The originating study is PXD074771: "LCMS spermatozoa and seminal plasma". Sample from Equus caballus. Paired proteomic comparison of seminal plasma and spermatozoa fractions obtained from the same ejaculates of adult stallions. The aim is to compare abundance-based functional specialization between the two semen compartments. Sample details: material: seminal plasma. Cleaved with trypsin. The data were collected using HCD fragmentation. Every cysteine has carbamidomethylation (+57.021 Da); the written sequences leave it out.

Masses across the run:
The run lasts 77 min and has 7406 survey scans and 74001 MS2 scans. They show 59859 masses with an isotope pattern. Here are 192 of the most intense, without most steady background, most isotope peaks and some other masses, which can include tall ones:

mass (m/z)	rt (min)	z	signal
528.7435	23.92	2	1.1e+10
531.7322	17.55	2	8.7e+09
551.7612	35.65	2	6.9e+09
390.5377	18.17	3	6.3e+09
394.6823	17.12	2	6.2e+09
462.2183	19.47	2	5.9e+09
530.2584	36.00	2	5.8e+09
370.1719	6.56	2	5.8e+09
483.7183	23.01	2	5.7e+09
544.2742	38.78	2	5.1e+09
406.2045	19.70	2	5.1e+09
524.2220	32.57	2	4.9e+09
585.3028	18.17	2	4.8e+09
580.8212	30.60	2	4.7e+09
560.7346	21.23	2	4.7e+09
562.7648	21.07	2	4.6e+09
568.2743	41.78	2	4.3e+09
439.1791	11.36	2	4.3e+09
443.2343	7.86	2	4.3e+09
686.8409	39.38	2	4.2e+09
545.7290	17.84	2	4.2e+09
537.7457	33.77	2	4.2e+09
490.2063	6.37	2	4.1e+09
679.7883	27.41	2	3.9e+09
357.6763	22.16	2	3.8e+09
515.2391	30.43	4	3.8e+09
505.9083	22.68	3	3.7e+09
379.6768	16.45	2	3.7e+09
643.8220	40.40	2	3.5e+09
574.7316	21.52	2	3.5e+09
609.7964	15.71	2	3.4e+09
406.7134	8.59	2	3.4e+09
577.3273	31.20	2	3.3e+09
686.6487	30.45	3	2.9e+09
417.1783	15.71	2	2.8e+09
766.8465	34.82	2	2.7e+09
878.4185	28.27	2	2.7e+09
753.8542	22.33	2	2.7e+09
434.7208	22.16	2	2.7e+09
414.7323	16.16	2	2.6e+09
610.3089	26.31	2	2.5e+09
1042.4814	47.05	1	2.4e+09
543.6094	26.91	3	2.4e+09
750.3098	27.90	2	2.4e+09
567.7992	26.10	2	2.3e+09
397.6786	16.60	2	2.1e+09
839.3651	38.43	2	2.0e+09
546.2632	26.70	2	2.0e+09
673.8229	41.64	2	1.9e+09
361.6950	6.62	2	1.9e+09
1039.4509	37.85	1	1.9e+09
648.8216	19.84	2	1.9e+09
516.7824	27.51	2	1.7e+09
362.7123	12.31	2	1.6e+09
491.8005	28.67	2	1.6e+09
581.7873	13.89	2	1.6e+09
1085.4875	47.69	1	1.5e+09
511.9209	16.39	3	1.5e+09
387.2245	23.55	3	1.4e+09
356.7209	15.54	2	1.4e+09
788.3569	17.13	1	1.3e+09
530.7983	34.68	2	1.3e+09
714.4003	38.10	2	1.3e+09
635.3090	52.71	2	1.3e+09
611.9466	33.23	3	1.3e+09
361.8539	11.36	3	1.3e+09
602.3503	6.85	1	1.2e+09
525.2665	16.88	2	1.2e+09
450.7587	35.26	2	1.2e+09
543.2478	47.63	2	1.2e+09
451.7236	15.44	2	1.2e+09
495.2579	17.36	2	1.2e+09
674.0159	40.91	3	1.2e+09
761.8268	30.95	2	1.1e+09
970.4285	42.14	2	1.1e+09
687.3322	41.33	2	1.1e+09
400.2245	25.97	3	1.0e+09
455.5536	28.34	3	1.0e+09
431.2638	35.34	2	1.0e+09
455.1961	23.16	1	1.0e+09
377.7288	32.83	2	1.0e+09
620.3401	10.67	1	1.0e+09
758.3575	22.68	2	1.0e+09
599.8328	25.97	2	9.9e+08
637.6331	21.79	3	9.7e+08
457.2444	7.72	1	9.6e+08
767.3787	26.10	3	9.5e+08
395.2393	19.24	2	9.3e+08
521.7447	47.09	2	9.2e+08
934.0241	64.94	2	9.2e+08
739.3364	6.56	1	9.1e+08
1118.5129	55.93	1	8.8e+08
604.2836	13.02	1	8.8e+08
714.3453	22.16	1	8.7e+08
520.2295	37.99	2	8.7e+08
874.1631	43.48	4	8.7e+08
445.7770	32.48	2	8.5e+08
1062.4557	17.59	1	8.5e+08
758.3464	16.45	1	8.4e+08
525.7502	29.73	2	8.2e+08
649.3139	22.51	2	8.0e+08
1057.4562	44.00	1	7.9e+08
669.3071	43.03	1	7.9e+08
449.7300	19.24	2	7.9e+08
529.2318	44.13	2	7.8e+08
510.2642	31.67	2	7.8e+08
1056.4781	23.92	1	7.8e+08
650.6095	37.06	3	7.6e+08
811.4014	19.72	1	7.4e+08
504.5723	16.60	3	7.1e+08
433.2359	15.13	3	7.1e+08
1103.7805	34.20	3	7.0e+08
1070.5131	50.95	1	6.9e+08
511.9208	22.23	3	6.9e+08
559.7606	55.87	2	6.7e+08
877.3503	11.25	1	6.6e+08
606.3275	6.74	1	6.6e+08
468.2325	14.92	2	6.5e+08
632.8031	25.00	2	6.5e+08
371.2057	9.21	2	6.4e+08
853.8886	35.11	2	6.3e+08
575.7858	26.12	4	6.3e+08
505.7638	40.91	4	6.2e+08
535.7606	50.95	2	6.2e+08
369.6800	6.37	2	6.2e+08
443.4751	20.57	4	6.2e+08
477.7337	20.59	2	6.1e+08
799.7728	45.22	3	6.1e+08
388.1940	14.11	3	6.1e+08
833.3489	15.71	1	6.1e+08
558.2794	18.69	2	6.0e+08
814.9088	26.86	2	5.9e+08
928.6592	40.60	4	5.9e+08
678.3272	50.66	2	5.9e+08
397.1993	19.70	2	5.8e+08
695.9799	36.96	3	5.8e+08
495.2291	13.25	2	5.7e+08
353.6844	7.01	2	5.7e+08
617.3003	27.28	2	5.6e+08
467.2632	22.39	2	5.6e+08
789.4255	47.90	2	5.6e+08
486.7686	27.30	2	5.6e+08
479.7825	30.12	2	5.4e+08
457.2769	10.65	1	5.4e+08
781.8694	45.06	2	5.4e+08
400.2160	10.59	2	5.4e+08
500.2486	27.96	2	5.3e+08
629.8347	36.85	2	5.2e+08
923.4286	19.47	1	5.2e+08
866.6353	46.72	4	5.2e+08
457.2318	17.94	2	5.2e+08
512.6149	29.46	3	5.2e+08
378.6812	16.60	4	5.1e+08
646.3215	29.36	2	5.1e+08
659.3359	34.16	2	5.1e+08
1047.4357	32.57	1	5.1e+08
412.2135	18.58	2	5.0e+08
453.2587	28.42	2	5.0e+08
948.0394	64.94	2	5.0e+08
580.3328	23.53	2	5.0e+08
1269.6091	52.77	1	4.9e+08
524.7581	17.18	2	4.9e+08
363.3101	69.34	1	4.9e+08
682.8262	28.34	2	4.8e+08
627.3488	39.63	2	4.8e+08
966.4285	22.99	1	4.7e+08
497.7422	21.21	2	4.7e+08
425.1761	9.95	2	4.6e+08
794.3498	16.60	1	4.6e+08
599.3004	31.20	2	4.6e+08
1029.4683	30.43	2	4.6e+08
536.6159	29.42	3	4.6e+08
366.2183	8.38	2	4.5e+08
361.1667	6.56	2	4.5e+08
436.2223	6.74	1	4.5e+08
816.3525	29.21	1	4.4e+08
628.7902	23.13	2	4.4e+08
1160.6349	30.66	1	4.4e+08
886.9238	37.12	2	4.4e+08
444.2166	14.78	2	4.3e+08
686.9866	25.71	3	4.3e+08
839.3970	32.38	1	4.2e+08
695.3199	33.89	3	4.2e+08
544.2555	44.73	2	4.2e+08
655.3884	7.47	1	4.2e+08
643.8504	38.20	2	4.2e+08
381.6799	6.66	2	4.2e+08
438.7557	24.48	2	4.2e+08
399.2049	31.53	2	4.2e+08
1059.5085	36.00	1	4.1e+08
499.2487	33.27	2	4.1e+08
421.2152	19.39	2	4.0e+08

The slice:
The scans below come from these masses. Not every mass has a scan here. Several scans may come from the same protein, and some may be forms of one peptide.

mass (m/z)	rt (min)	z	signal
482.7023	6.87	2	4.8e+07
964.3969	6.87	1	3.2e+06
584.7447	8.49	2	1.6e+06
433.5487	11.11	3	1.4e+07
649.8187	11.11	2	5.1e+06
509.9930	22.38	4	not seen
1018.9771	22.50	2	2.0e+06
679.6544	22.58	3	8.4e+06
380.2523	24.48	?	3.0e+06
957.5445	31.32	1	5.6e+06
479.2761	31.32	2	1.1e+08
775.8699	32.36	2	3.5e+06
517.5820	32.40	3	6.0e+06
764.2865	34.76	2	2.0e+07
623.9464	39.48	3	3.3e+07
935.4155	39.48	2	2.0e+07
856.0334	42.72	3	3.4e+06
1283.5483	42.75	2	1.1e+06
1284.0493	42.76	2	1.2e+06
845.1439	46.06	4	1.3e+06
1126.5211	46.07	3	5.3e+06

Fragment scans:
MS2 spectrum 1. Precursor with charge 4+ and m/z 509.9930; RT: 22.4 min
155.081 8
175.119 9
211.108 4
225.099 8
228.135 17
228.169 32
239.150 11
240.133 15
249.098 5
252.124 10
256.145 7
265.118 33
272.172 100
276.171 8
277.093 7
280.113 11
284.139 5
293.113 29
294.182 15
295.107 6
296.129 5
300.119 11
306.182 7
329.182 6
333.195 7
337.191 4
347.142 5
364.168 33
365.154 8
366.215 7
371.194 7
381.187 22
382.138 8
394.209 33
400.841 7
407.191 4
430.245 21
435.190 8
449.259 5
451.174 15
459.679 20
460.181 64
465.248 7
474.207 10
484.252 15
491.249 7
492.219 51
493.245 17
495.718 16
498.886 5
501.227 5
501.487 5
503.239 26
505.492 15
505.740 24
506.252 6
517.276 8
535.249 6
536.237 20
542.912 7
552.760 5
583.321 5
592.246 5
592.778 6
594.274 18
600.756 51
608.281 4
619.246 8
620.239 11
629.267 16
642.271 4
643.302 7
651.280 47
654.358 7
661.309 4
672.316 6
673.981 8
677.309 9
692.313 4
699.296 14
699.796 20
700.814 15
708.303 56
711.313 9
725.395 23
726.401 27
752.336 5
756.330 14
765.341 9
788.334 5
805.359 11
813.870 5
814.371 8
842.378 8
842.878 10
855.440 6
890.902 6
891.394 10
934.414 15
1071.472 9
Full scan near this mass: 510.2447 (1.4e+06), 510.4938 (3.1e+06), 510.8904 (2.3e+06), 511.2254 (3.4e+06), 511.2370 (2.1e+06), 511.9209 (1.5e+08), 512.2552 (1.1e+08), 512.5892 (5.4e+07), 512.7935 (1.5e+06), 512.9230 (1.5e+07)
Hits:
* QKPGPEDTLHEQCSPWK | 99%
Peaks accounted for: b4-NH3 (394.209); parent-NH3++++ (505.740); y3 (430.245); y8++ (536.237); y15+++ (594.274); y11++ (700.814); y7 (934.414); b2-NH3 (240.133); parent-H2O++++ (505.492); y12-H2O++ (756.330); b2-H2O (239.150); y6 (805.359); y14++ isotope (842.878); y8 (1071.472); y12++ (765.341); y5 (677.309); y13++ isotope (814.371); y4 (517.276); y14++ (842.378); y10++ (643.302); y2 (333.195); y13+++ (542.912); b12-NH3++ (672.316); y9++ (592.778); y15++ (890.902); y13++ (813.870); b13-NH3++ (752.336); y6-NH3 (788.334); b11-NH3++ (608.281); y11-NH3++ (692.313); b3-NH3 (337.191)
Looks chimeric with: YEAAVPDPR [z=2] - y1 (175.119); y2 (272.172); b2 (293.113); b4 (435.190); y4 (484.252); y5 (583.321); y6 (654.358); y7 (725.395)

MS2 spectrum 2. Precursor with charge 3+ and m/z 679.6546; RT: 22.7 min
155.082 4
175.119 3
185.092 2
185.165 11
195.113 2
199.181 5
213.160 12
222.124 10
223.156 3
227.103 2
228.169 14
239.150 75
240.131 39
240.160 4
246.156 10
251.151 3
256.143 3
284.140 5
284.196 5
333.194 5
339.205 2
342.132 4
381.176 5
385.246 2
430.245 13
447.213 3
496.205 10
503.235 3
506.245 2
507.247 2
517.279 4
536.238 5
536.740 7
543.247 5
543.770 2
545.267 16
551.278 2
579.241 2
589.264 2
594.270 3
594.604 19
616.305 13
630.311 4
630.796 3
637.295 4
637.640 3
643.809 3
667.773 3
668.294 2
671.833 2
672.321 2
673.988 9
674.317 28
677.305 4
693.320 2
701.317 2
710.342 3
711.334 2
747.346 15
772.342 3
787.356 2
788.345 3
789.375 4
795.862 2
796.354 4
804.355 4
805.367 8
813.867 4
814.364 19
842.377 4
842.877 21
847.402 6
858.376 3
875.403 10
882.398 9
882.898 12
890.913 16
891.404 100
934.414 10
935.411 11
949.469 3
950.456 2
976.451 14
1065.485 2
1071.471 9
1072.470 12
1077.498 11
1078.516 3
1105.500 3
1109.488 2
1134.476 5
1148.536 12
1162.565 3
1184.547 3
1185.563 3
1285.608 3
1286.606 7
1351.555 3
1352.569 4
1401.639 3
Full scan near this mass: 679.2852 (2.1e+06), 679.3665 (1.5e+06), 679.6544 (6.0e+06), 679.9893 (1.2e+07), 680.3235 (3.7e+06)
The same neutral mass as scan 1, at another charge and at about the same time. Shared peaks include that scan's y6, y7, y8, y8++, y13++, y14++, y15++ and y15+++.
Hits:
* QKPGPEDTLHEQCSPWK | 99%
Peaks accounted for: b2-H2O (239.150); b2-NH3 (240.131); y15++ (890.913); y3 (430.245); y15-NH3++ isotope (882.898); y8 isotope (1072.470); y7 isotope (935.411); int(PGPED) (496.205); y7 (934.414); y8 (1071.471); y15-NH3++ (882.398); parent-NH3+++ (673.988); y6 (805.367); int(PGPE) (381.176); y2 (333.194); y8++ (536.238); b14++ (804.355); y5 (677.305); y4 (517.279); y14++ (842.377); int(PED) (342.132); y13++ (813.867); b9-NH3 (949.469); y10 (1285.608); y15+++ (594.270); y9 (1184.547); y6-NH3 (788.345); b10-NH3++ (543.770); b14-NH3++ (795.862); int(PEDTLH) (693.320); b12-NH3++ (672.321); b12-H2O++ (671.833); y6-H2O (787.356)

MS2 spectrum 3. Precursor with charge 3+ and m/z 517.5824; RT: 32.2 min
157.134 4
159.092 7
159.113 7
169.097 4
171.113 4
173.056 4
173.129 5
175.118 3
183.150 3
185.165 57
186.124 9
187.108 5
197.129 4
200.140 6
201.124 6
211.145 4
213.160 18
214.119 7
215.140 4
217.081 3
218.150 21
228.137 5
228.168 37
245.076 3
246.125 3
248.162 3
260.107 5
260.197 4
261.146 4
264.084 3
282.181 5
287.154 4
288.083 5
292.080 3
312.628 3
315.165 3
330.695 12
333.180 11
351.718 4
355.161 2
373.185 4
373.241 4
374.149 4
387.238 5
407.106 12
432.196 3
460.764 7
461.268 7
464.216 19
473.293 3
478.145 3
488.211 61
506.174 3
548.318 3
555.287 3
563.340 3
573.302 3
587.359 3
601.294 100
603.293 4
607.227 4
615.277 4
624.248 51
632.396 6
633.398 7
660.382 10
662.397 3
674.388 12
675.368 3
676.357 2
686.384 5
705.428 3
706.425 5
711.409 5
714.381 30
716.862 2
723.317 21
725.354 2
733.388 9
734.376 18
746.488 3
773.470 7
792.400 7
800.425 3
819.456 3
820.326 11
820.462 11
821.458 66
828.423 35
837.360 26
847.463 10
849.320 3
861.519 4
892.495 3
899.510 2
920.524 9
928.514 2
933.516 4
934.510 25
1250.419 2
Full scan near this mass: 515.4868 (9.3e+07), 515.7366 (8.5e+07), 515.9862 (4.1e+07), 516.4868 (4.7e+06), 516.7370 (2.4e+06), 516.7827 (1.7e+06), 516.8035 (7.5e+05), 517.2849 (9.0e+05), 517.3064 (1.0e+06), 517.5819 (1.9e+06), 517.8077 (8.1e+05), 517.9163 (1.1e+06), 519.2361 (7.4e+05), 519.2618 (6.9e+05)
Hits:
* DRTDLLNVCMDAK | 99%
Peaks accounted for: b5 (601.294); b4 (488.211); y5 (624.248); b7 (828.423); b6 (714.381); y7 (837.360); y2 (218.150); y6 (723.317); y4 (464.216); int(CMD) (407.106); y7-NH3 (820.326); y3 (333.180); int(NV-CO) (186.124); int(NV) (214.119); y2-H2O (200.140); y2-NH3 (201.124); a6 (686.384); int(VC) (260.107); y5-NH3 (607.227); int(NVC) (374.149); b3 (373.185); int(CM) (292.080); a7 (800.425); int(CMDA) (478.145); a5 (573.302); int(CM-CO) (264.084); int(TD) (217.081); y5++ (312.628); y3-H2O (315.165); int(VCMD) (506.174)

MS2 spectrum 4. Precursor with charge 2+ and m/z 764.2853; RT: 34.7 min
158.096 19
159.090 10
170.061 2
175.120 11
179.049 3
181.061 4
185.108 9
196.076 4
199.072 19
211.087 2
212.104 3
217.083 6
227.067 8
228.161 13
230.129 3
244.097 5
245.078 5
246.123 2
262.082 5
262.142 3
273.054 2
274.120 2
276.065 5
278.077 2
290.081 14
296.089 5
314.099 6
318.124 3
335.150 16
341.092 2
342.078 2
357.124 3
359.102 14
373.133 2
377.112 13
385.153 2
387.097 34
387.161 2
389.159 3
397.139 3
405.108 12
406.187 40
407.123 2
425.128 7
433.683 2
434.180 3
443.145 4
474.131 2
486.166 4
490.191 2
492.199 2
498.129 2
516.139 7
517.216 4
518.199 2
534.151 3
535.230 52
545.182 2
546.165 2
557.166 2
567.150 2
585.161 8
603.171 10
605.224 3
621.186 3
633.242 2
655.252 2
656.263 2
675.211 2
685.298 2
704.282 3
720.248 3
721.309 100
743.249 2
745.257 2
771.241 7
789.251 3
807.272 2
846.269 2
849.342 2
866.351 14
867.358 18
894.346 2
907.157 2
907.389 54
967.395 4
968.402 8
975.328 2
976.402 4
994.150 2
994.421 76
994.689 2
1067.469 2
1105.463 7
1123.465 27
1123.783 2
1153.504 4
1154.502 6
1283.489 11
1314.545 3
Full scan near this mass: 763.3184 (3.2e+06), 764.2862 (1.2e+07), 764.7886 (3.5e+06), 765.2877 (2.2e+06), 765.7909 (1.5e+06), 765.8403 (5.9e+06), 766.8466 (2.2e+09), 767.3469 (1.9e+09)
Hits:
* EDCESWWEACR | 99%
Peaks accounted for: y5 (721.309); y7 (994.421); y6 (907.389); y4 (535.230); y3 (406.187); b3-H2O (387.097); y8 (1123.465); y2 (335.150); int(CE) (290.081); a3 (377.112); b3 (405.108); y9 (1283.489); y1 (175.120); b5-H2O (603.171); immonium W (159.090); b2-H2O (227.067); b4-H2O (516.139); y8-H2O (1105.463); a2 (217.083); b2 (245.078); int(DC) (276.065); y4-H2O (517.216); y7-H2O (976.402); y3-NH3 (389.159); b5 (621.186); y2-NH3 (318.124); b6-H2O (789.251); y5-NH3 (704.282); b4 (534.151); int(SW) (274.120); int(SW-CO) (246.123); y9-H2O++ (633.242); y4-NH3 (518.199); b7-H2O (975.328)

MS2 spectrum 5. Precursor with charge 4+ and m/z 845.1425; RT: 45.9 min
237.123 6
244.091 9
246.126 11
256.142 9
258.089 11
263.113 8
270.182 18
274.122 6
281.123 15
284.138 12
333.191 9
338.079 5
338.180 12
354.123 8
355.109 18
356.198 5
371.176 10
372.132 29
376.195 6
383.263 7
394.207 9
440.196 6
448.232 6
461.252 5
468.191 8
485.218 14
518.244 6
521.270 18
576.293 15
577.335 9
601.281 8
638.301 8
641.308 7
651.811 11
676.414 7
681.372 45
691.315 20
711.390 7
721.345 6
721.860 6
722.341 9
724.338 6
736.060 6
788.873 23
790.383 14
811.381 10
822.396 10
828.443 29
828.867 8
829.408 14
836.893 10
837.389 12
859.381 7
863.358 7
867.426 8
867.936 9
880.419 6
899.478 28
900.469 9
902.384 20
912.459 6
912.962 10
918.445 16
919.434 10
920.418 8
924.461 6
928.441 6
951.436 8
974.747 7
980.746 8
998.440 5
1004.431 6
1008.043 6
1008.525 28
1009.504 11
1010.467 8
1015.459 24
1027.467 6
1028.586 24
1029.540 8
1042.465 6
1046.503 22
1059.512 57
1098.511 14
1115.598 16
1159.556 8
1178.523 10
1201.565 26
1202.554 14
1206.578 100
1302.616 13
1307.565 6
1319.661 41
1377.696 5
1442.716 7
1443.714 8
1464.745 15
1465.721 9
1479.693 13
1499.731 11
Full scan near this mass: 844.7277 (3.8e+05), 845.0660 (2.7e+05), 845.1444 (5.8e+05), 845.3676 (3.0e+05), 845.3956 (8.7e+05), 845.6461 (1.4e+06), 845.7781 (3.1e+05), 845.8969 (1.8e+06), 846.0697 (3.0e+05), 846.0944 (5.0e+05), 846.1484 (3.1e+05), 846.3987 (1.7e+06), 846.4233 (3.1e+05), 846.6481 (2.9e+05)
Hits:
* HFIQDTCLYECSPNLGPWIQQVDQSWR | 99%
Peaks accounted for: b8 (1015.459); y8 (1046.503); b7 (902.384); y5 (691.315); y7 (918.445); y4 (576.293); y6 (790.383); y12 (1499.731); b9 (1178.523); y15++ isotope (912.962); y11 isotope (1443.714); b5 (641.308); y11 (1442.716); y15++ (912.459); y17-NH3++ (1027.467); y11++ (721.860); b6-H2O (724.338); y3 (448.232); b10 (1307.565); b8-NH3 (998.440)

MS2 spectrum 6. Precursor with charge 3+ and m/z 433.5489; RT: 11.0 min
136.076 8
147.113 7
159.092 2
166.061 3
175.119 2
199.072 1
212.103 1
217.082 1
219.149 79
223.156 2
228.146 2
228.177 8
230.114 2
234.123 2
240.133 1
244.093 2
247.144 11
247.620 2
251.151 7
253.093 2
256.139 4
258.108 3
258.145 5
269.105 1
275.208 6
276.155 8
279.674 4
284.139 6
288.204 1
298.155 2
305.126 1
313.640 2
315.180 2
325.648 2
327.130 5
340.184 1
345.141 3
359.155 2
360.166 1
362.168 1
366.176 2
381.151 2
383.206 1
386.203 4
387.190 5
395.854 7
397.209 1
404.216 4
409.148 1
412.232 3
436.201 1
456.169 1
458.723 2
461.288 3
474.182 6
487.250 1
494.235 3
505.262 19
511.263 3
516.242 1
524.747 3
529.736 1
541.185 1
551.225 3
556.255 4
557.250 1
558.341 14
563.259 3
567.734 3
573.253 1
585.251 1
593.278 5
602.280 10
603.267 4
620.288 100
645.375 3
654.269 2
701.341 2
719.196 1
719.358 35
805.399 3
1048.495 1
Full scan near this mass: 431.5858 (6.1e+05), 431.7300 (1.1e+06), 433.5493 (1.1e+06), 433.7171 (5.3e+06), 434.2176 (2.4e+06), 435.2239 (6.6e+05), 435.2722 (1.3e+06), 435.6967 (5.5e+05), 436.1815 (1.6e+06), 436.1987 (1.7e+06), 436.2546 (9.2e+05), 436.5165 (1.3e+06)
Hits:
* LHDQCSPWKK | 99%
Peaks accounted for: y4 (558.341); y9+++ (395.854); y1 (147.113); b2 (251.151); y2 (275.208); y9++ (593.278); y4++ (279.674); b4 (494.235); y5 (645.375); y8++ (524.747); y3 (461.288); y6 (805.399); b3 (366.176); b5 (654.269); a2 (223.156); immonium W (159.092); b4++ (247.620); y7-NH3++ (458.723); y8 (1048.495); y8-NH3++ (516.242)

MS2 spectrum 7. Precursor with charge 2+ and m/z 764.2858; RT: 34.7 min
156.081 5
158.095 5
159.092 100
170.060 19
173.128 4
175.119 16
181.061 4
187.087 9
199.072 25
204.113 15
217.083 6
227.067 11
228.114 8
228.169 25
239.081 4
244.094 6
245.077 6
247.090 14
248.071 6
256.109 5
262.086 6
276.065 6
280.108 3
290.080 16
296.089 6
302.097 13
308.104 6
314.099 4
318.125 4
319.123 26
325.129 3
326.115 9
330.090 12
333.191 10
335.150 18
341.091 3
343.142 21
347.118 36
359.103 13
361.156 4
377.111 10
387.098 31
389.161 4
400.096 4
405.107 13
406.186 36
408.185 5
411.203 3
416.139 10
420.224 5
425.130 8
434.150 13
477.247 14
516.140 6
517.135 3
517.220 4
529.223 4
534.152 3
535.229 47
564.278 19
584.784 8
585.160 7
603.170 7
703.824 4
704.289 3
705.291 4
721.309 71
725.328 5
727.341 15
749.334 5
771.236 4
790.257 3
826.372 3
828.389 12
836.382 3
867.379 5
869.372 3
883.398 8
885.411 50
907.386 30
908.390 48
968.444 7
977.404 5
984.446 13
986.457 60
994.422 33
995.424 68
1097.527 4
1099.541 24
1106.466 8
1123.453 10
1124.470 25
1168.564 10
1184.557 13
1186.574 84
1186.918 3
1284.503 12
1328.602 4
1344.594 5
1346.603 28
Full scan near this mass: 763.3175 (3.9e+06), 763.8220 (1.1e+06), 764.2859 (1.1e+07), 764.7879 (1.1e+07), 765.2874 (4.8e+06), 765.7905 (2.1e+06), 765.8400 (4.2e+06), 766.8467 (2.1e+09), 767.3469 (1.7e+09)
Same precursor as scan 4 and at about the same time. Recurring here: that scan's y1, y2, y3, y4, y5, y6, y7 and y8.
Hits:
* EDCESWWEACR | 99%
Peaks accounted for: immonium W (159.092); y5 (721.309); y4 (535.229); y3 (406.186); y7 (994.422); b3-H2O (387.098); y6 (907.386); y2 (335.150); y1 (175.119); b3 (405.107); b2-H2O (227.067); a3 (377.111); y8 (1123.453); b5-H2O (603.170); a2 (217.083); b4-H2O (516.140); b2 (245.077); y7-NH3 (977.404); y1-NH3 (158.095); y4-H2O (517.220); y5++ (361.156); y2-NH3 (318.125); y3-NH3 (389.161); b4 (534.152); y5-NH3 (704.289)

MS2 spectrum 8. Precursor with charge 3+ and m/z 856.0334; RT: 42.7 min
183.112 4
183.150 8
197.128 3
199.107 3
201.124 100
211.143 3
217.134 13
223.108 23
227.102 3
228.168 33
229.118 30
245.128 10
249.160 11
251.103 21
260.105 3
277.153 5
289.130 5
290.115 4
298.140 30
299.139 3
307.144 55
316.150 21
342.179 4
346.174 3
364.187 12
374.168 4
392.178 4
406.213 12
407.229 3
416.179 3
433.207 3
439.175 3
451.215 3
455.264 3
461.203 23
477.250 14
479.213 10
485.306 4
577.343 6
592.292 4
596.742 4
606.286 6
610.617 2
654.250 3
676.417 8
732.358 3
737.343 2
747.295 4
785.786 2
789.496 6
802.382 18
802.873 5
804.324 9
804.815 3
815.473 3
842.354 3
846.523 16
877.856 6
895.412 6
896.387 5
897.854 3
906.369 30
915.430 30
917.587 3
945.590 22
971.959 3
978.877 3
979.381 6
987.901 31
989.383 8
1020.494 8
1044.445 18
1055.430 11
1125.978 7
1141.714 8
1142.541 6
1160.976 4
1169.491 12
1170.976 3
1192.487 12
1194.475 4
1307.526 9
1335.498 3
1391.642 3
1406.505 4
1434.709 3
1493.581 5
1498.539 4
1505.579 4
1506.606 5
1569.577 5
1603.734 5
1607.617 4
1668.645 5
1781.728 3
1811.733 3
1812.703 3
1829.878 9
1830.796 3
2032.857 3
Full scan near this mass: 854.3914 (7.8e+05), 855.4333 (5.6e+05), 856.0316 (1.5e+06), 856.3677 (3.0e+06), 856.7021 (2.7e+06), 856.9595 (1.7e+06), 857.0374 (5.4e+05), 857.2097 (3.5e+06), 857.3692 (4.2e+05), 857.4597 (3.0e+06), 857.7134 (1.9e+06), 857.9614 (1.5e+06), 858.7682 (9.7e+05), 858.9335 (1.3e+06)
Hits:
* DISYLYGFNWDHCGTMEAVCK | 99%
Peaks accounted for: a2 (201.124); y2 (307.144); y16++ (987.901); b3-H2O (298.140); y15++ (906.369); b2 (229.118); int(SY-CO) (223.108); b4-H2O (461.203); b3 (316.150); int(SY) (251.103); y17++ (1044.445); y4 (477.250); int(ISY) (364.187); y10 (1192.487); y3 (406.213); y19++ (1169.491); y9 (1055.430); int(YL-CO) (249.160); b4 (479.213); y13++ (804.324); y11 (1307.526); y18++ (1125.978); y8 (895.412); y16-NH3++ (979.381); y14++ (877.856); y5 (606.286); int(YL) (277.153); y12 (1493.581); y13 (1607.617); b5 (592.292); y2-NH3 (290.115); y19-NH3++ (1160.976); y12++ (747.295); y10++ (596.742); y15 (1811.733); int(ISY-H2O) (346.174); y15-NH3++ (897.854); a4 (451.215); int(VC) (260.105); int(WDH) (439.175); y6 (737.343)

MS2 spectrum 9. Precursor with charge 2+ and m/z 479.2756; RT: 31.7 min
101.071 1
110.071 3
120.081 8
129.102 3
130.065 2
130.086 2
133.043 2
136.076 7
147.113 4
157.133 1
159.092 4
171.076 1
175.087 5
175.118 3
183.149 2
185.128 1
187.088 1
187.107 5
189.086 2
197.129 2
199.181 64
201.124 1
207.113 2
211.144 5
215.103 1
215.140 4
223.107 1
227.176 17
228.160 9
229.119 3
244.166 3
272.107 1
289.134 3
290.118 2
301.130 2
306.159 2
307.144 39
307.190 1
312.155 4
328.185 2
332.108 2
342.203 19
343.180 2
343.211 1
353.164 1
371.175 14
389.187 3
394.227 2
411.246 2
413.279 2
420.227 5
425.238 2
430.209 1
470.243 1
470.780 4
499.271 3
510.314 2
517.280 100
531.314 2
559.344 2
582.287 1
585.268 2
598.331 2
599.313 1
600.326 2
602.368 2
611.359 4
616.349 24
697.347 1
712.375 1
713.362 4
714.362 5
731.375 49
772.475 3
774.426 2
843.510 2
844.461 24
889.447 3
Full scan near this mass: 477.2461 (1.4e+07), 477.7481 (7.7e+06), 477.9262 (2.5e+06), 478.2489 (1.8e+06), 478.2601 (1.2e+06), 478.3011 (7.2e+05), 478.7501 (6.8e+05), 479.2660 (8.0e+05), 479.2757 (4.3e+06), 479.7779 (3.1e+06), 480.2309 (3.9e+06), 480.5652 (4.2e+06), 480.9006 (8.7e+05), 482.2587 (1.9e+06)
Hits:
* ILDVPLCK | 99%
Peaks accounted for: y4 (517.280); a2 (199.181); y6 (731.375); y2 (307.144); y5 (616.349); y7 (844.461); b3 (342.203); b2 (227.176); int(PLC) (371.175); int(PL) (211.144); int(DV-CO) (187.107); y3 (420.227); int(DVP) (312.155); y6-H2O (713.362); y1 (147.113); y2-H2O (289.134); y1-H2O (129.102); int(LD) (229.119); y4-H2O (499.271); int(PL-CO) (183.149); y1-NH3 (130.086); int(LDVP) (425.238); int(VP) (197.129); y2-NH3 (290.118); immonium C(cam) (133.043); int(LDV) (328.185); int(LD-CO) (201.124); int(DV) (215.103); int(VPLC) (470.243)
Looks chimeric with: FWSEDYTVHVR [z=3] - y1 (175.118); y3 (411.246); y4 (510.314); y5 (611.359); y6 (774.426)

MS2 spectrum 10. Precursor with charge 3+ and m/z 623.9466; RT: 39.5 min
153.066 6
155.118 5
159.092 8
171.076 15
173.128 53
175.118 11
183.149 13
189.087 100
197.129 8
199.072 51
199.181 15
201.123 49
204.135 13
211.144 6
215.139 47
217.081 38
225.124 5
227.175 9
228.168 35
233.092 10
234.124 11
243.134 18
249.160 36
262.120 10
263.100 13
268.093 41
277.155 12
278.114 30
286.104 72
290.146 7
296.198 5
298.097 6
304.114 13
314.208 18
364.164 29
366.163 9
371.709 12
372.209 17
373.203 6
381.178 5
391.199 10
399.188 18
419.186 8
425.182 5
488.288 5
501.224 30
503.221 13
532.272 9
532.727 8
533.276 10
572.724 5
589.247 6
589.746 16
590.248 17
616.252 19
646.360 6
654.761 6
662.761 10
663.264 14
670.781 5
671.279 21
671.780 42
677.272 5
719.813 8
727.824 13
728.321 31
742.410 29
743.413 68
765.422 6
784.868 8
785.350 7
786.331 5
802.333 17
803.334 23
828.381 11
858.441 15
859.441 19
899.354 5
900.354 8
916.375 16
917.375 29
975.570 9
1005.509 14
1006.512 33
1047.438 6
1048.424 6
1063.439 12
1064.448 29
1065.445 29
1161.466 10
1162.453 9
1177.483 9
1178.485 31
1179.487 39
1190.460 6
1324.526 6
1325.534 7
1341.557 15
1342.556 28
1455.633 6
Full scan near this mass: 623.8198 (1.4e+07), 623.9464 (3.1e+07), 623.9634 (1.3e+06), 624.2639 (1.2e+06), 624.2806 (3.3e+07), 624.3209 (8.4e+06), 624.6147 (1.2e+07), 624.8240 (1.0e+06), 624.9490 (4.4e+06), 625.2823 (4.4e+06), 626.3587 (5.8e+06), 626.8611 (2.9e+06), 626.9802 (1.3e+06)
Hits:
* DTSLLYNFNWDHCGK | 99%
Peaks accounted for: a2 (189.087); b3-H2O (286.104); b2-H2O (199.072); b2 (217.081); y4 (501.224); y3 (364.164); y5 (616.252); int(SLL) (314.208); b4-H2O (399.188); y6 (802.333); y7 (916.375); b3 (304.114); y2 (204.135); y8 (1063.439); int(LYN) (391.199); y9 (1177.483); immonium W (159.092); y9++ (589.247); int(SLL-H2O) (296.198); int(YNF) (425.182); y7-NH3 (899.354); y10++ (670.781)

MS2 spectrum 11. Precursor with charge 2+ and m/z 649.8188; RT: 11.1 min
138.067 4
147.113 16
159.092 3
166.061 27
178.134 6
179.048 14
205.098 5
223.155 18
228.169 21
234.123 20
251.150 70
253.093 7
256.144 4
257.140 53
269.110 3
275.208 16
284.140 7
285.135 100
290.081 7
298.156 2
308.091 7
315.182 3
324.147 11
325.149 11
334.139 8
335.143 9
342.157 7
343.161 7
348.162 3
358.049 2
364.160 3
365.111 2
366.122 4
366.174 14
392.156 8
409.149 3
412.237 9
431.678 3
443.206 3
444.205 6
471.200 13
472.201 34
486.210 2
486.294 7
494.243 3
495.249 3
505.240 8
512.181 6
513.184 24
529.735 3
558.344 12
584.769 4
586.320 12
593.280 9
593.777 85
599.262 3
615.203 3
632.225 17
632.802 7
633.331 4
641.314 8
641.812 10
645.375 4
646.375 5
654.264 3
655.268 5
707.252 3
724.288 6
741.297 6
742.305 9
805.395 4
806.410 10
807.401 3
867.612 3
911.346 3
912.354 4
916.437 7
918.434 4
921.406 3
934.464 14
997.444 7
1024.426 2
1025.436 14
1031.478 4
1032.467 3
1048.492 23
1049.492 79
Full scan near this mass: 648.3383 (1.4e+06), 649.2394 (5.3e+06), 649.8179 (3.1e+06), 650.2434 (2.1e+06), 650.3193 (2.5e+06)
The same neutral mass as scan 6, at another charge and at about the same time. Shared peaks include scan 6's b5, y1, y2, y4, y5, y6, y8 and y9++.
Hits:
* LHDQCSPWKK | 99%
Peaks accounted for: b2 (251.150); y8 (1048.492); a2 (223.155); y2 (275.208); y1 (147.113); b3 (366.174); y4 (558.344); parent-NH3++ isotope (641.812); y9++ (593.280); int(PWK) (412.237); parent-NH3++ (641.314); y7-NH3 (916.437); b6 (741.297); y9-NH3++ (584.769); y8-NH3 (1031.478); y6 (805.395); y5 (645.375); immonium W (159.092); b3-H2O (348.162); b5 (654.264); b4 (494.243); b8 (1024.426)

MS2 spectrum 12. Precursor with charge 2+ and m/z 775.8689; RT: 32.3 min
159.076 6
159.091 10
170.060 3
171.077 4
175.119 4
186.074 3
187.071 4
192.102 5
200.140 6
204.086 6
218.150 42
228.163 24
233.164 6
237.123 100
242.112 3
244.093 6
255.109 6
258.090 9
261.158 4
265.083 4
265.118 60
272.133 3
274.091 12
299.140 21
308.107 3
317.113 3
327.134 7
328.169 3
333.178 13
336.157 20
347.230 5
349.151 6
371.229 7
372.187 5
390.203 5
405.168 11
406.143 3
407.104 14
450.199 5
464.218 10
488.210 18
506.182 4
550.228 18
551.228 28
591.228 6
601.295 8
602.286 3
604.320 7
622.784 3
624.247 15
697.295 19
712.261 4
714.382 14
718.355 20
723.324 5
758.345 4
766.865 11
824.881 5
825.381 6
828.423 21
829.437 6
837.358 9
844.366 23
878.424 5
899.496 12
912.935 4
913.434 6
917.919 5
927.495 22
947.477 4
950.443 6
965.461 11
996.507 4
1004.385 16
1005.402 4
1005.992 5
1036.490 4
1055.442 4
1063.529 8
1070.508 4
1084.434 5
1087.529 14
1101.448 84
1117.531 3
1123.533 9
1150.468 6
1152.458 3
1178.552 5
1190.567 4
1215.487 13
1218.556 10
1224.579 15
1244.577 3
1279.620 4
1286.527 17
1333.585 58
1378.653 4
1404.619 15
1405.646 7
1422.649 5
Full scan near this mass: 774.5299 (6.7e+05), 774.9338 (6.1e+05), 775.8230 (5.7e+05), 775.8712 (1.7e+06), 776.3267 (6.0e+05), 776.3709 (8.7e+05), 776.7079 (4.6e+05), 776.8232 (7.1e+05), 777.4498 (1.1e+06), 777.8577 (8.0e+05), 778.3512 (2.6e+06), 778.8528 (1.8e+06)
Same neutral mass as scan 3, at another charge and at about the same time. Shared peaks include that scan's b6, b7, y2, y3, y4, y5, y6 and y7.
Hits:
* DRTDLLNVCMDAK | 99%
Peaks accounted for: b11 (1333.585); y2 (218.150); b8 (927.495); b7 (828.423); y12++ (718.355); b4 (488.210); y5 (624.247); b12 (1404.619); b6 (714.382); int(CMD) (407.104); b9 (1087.529); y3 (333.178); a8 (899.496); parent-H2O++ (766.865); b10 (1218.556); y4 (464.218); y7 (837.358); b5 (601.295); y9 (1063.529); b2-NH3 (255.109); y2-H2O (200.140); y8 (950.443); y10 (1178.552); y6 (723.324); a10 (1190.567); b9-NH3 (1070.508); y11 (1279.620); b2 (272.133)

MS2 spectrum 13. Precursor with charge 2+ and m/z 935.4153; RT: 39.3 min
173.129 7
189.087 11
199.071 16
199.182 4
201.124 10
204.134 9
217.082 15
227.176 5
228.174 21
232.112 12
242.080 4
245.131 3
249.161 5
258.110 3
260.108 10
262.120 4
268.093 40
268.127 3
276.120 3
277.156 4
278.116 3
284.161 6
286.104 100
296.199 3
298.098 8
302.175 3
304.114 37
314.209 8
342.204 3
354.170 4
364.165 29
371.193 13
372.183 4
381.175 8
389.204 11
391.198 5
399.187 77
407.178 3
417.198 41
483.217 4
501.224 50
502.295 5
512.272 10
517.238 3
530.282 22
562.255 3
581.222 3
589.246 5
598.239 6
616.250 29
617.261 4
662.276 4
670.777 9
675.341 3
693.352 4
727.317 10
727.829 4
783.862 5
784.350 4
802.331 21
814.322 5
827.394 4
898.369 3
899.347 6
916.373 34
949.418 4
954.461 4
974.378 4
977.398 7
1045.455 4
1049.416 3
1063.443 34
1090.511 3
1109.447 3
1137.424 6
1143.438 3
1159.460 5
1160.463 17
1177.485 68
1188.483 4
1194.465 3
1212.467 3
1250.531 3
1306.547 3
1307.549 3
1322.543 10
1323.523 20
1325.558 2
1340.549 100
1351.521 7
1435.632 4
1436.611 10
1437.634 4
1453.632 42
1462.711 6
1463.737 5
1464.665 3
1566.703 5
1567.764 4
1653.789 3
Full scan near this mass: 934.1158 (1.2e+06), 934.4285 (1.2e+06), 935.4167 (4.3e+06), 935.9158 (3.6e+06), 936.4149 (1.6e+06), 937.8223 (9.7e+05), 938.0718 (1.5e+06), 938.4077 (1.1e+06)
The same neutral mass as scan 10, at another charge and at about the same time. Recurring here: scan 10's y4, y5, y6, y7, y8, y9, y9++ and y10++.
Hits:
* DTSLLYNFNWDHCGK | 99%
Peaks accounted for: y10 (1340.549); b3-H2O (286.104); b4-H2O (399.187); y9 (1177.485); y4 (501.224); y11 (1453.632); b4 (417.198); b3 (304.114); y7 (916.373); y8 (1063.443); y3 (364.165); y5 (616.250); b5 (530.282); y6 (802.331); y10-NH3 (1323.523); y9-NH3 (1160.463); b2-H2O (199.071); b2 (217.082); a4 (389.204); a2 (189.087); int(SL) (201.124); b5-H2O (512.272); y11-NH3 (1436.611); y10-H2O (1322.543); y11++ (727.317); y10++ (670.777); y2 (204.134); int(SLL) (314.209); int(HC) (298.098); int(SL-CO) (173.129); y7-NH3 (899.347); y5-H2O (598.239); y9++ (589.246); y12 (1566.703); int(LY-CO) (249.161); int(LL) (227.176); int(LYN) (391.198); y12++ (783.862); b6 (693.352); y11-H2O (1435.632); int(NF) (262.120); y4-H2O (483.217); int(LL-CO) (199.182); b8 (954.461); int(LY) (277.156); int(YN) (278.116); b6-H2O (675.341); int(SLL-H2O) (296.199); y7-H2O (898.369); a3 (276.120)

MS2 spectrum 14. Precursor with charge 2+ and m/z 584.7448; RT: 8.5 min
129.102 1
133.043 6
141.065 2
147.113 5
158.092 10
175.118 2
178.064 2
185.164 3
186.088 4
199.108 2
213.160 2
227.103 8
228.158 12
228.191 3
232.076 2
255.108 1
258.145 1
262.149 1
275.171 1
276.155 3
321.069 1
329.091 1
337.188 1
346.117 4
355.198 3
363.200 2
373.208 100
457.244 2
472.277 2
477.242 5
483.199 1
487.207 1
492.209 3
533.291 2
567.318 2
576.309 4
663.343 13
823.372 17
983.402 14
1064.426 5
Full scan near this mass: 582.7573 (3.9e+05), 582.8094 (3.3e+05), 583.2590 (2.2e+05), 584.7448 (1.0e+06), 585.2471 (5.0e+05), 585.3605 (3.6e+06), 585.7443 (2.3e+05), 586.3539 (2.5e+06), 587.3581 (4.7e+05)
Hits:
* NACCSVNTSR | 99%
Peaks accounted for: y7 (823.372); y8 (983.402); y6 (663.343); a2 (158.092); immonium C(cam) (133.043); y4 (477.242); b2 (186.088); y5 (576.309); b3 (346.117); y8++ (492.209); y3 (363.200); y1 (175.118); y2 (262.149); y8-H2O++ (483.199); b3-NH3 (329.091)

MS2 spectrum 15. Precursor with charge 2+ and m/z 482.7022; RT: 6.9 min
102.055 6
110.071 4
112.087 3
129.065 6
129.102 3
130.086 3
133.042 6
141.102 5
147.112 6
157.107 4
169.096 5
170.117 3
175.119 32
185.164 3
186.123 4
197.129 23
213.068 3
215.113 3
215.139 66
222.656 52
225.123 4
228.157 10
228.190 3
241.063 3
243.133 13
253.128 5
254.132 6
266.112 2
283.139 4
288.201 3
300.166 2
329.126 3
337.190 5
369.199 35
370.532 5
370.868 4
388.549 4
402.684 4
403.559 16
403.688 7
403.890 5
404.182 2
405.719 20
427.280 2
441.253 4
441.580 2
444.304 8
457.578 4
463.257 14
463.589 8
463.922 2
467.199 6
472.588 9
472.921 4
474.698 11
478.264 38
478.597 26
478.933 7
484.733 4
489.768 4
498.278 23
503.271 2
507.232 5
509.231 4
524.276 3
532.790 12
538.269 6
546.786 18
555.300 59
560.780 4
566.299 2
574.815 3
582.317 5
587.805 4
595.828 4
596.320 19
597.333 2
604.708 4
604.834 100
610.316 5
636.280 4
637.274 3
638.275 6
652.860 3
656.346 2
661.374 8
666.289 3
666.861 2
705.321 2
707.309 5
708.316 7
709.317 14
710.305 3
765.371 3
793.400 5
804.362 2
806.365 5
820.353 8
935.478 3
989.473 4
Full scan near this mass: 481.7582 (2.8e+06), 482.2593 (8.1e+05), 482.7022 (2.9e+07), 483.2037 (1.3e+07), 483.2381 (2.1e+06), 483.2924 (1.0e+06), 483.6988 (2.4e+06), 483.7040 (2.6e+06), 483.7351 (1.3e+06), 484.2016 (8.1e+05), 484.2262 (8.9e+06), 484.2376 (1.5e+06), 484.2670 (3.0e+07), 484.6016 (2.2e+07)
Hits:
* CPAEATCR | 90%
Peaks accounted for: y1 (175.119); a1 (133.042); immonium E (102.055); y4 (507.232); y6 (707.309); y5 (636.280); y1-H2O (157.107); y7++ (402.684); b3 (329.126); immonium R-NH3 (112.087); y7 (804.362)

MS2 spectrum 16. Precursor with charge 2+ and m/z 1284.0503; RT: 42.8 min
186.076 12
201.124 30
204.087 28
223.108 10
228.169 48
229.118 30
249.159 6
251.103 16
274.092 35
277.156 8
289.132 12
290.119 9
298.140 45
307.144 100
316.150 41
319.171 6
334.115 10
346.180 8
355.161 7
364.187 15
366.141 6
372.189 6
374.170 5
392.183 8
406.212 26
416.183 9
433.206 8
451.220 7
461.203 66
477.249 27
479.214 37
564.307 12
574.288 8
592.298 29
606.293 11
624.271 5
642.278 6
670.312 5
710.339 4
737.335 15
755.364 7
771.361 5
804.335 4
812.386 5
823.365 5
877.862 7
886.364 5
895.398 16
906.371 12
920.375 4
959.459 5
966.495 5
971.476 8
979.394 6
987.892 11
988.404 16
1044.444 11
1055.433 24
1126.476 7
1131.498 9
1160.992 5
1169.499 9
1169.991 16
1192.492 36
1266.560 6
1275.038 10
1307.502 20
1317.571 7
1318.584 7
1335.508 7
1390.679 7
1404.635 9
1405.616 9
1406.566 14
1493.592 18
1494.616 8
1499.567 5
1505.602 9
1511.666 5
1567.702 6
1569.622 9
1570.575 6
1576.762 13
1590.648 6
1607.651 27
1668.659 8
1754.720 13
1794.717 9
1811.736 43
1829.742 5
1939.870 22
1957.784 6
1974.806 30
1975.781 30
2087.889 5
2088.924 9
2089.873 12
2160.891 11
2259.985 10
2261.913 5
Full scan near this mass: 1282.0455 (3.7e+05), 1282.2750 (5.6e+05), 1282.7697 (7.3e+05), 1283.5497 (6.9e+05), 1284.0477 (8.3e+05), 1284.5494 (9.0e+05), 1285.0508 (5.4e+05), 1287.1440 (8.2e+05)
Hits:
* DISYLYGFNWDHCGTMEAVCK isolated at M+1 | 99%
Peaks accounted for: y2 (307.144); b4-H2O (461.203); b3-H2O (298.140); y15 (1811.736); b3 (316.150); b4 (479.214); y10 (1192.492); a2 (201.124); b2 (229.118); y16 (1974.806); b5 (592.298); y13 (1607.651); y4 (477.249); y3 (406.212); y9 (1055.433); y11 (1307.502); y12 (1493.592); y8 (895.398); int(SY) (251.103); y19++ isotope (1169.991); y6 (737.335); int(ISY) (364.187); y14 (1754.720); a5 (564.307); y2-H2O (289.132); b17 (2089.873); y15++ (906.371); y16++ (987.892); b18 (2160.891); y5 (606.293); y17++ (1044.444); parent-NH3++ (1275.038); b19 (2259.985); int(SY-CO) (223.108); y19++ (1169.499); y15-NH3 (1794.717); y2-NH3 (290.119); b12-NH3 (1494.616); int(YL) (277.156); b5-H2O (574.288); int(ISY-H2O) (346.180); a4 (451.220); b6 (755.364); y14++ (877.862); int(YL-CO) (249.159); y16-NH3++ (979.394); y16-NH3 (1957.784); y19-NH3++ (1160.992); b8 (959.459); b12 (1511.666); b7 (812.386); b15 (1829.742); y17 (2087.889); y13++ (804.335)

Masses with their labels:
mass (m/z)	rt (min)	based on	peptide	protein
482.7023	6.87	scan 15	CPAEATCR	FOLR2
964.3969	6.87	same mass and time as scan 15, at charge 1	CPAEATCR	FOLR2
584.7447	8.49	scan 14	NACCSVNTSR	FOLR2
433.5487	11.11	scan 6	LHDQCSPWKK	FOLR2
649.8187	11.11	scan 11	LHDQCSPWKK	FOLR2
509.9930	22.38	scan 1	QKPGPEDTLHEQCSPWK	a variant or close relative of FOLR2
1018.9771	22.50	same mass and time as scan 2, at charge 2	QKPGPEDTLHEQCSPWK	a variant or close relative of FOLR2
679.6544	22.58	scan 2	QKPGPEDTLHEQCSPWK	a variant or close relative of FOLR2
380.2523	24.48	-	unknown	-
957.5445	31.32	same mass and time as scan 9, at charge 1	ILDVPLCK	a variant or close relative of FOLR2
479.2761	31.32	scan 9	ILDVPLCK	a variant or close relative of FOLR2
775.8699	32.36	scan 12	DRTDLLNVCMDAK	FOLR2
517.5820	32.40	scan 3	DRTDLLNVCMDAK	FOLR2
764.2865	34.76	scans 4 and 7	EDCESWWEACR	FOLR2
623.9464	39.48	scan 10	DTSLLYNFNWDHCGK	FOLR2
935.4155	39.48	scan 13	DTSLLYNFNWDHCGK	FOLR2
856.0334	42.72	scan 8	DISYLYGFNWDHCGTMEAVCK	a variant or close relative of FOLR2
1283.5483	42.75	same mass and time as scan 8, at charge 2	DISYLYGFNWDHCGTMEAVCK	a variant or close relative of FOLR2
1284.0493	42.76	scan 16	DISYLYGFNWDHCGTMEAVCK isolated at M+1	a variant or close relative of FOLR2
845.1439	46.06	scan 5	HFIQDTCLYECSPNLGPWIQQVDQSWR	FOLR2
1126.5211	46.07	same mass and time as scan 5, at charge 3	HFIQDTCLYECSPNLGPWIQQVDQSWR	FOLR2

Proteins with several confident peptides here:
- Scans 1, 2, 3, 4, 5, 6, 7, 8, 9, 10, 11, 12, 13, 14, 15 and 16: 10 peptides of Folate receptor beta (FOLR2, A0A3Q2LMS3) or of its close relatives.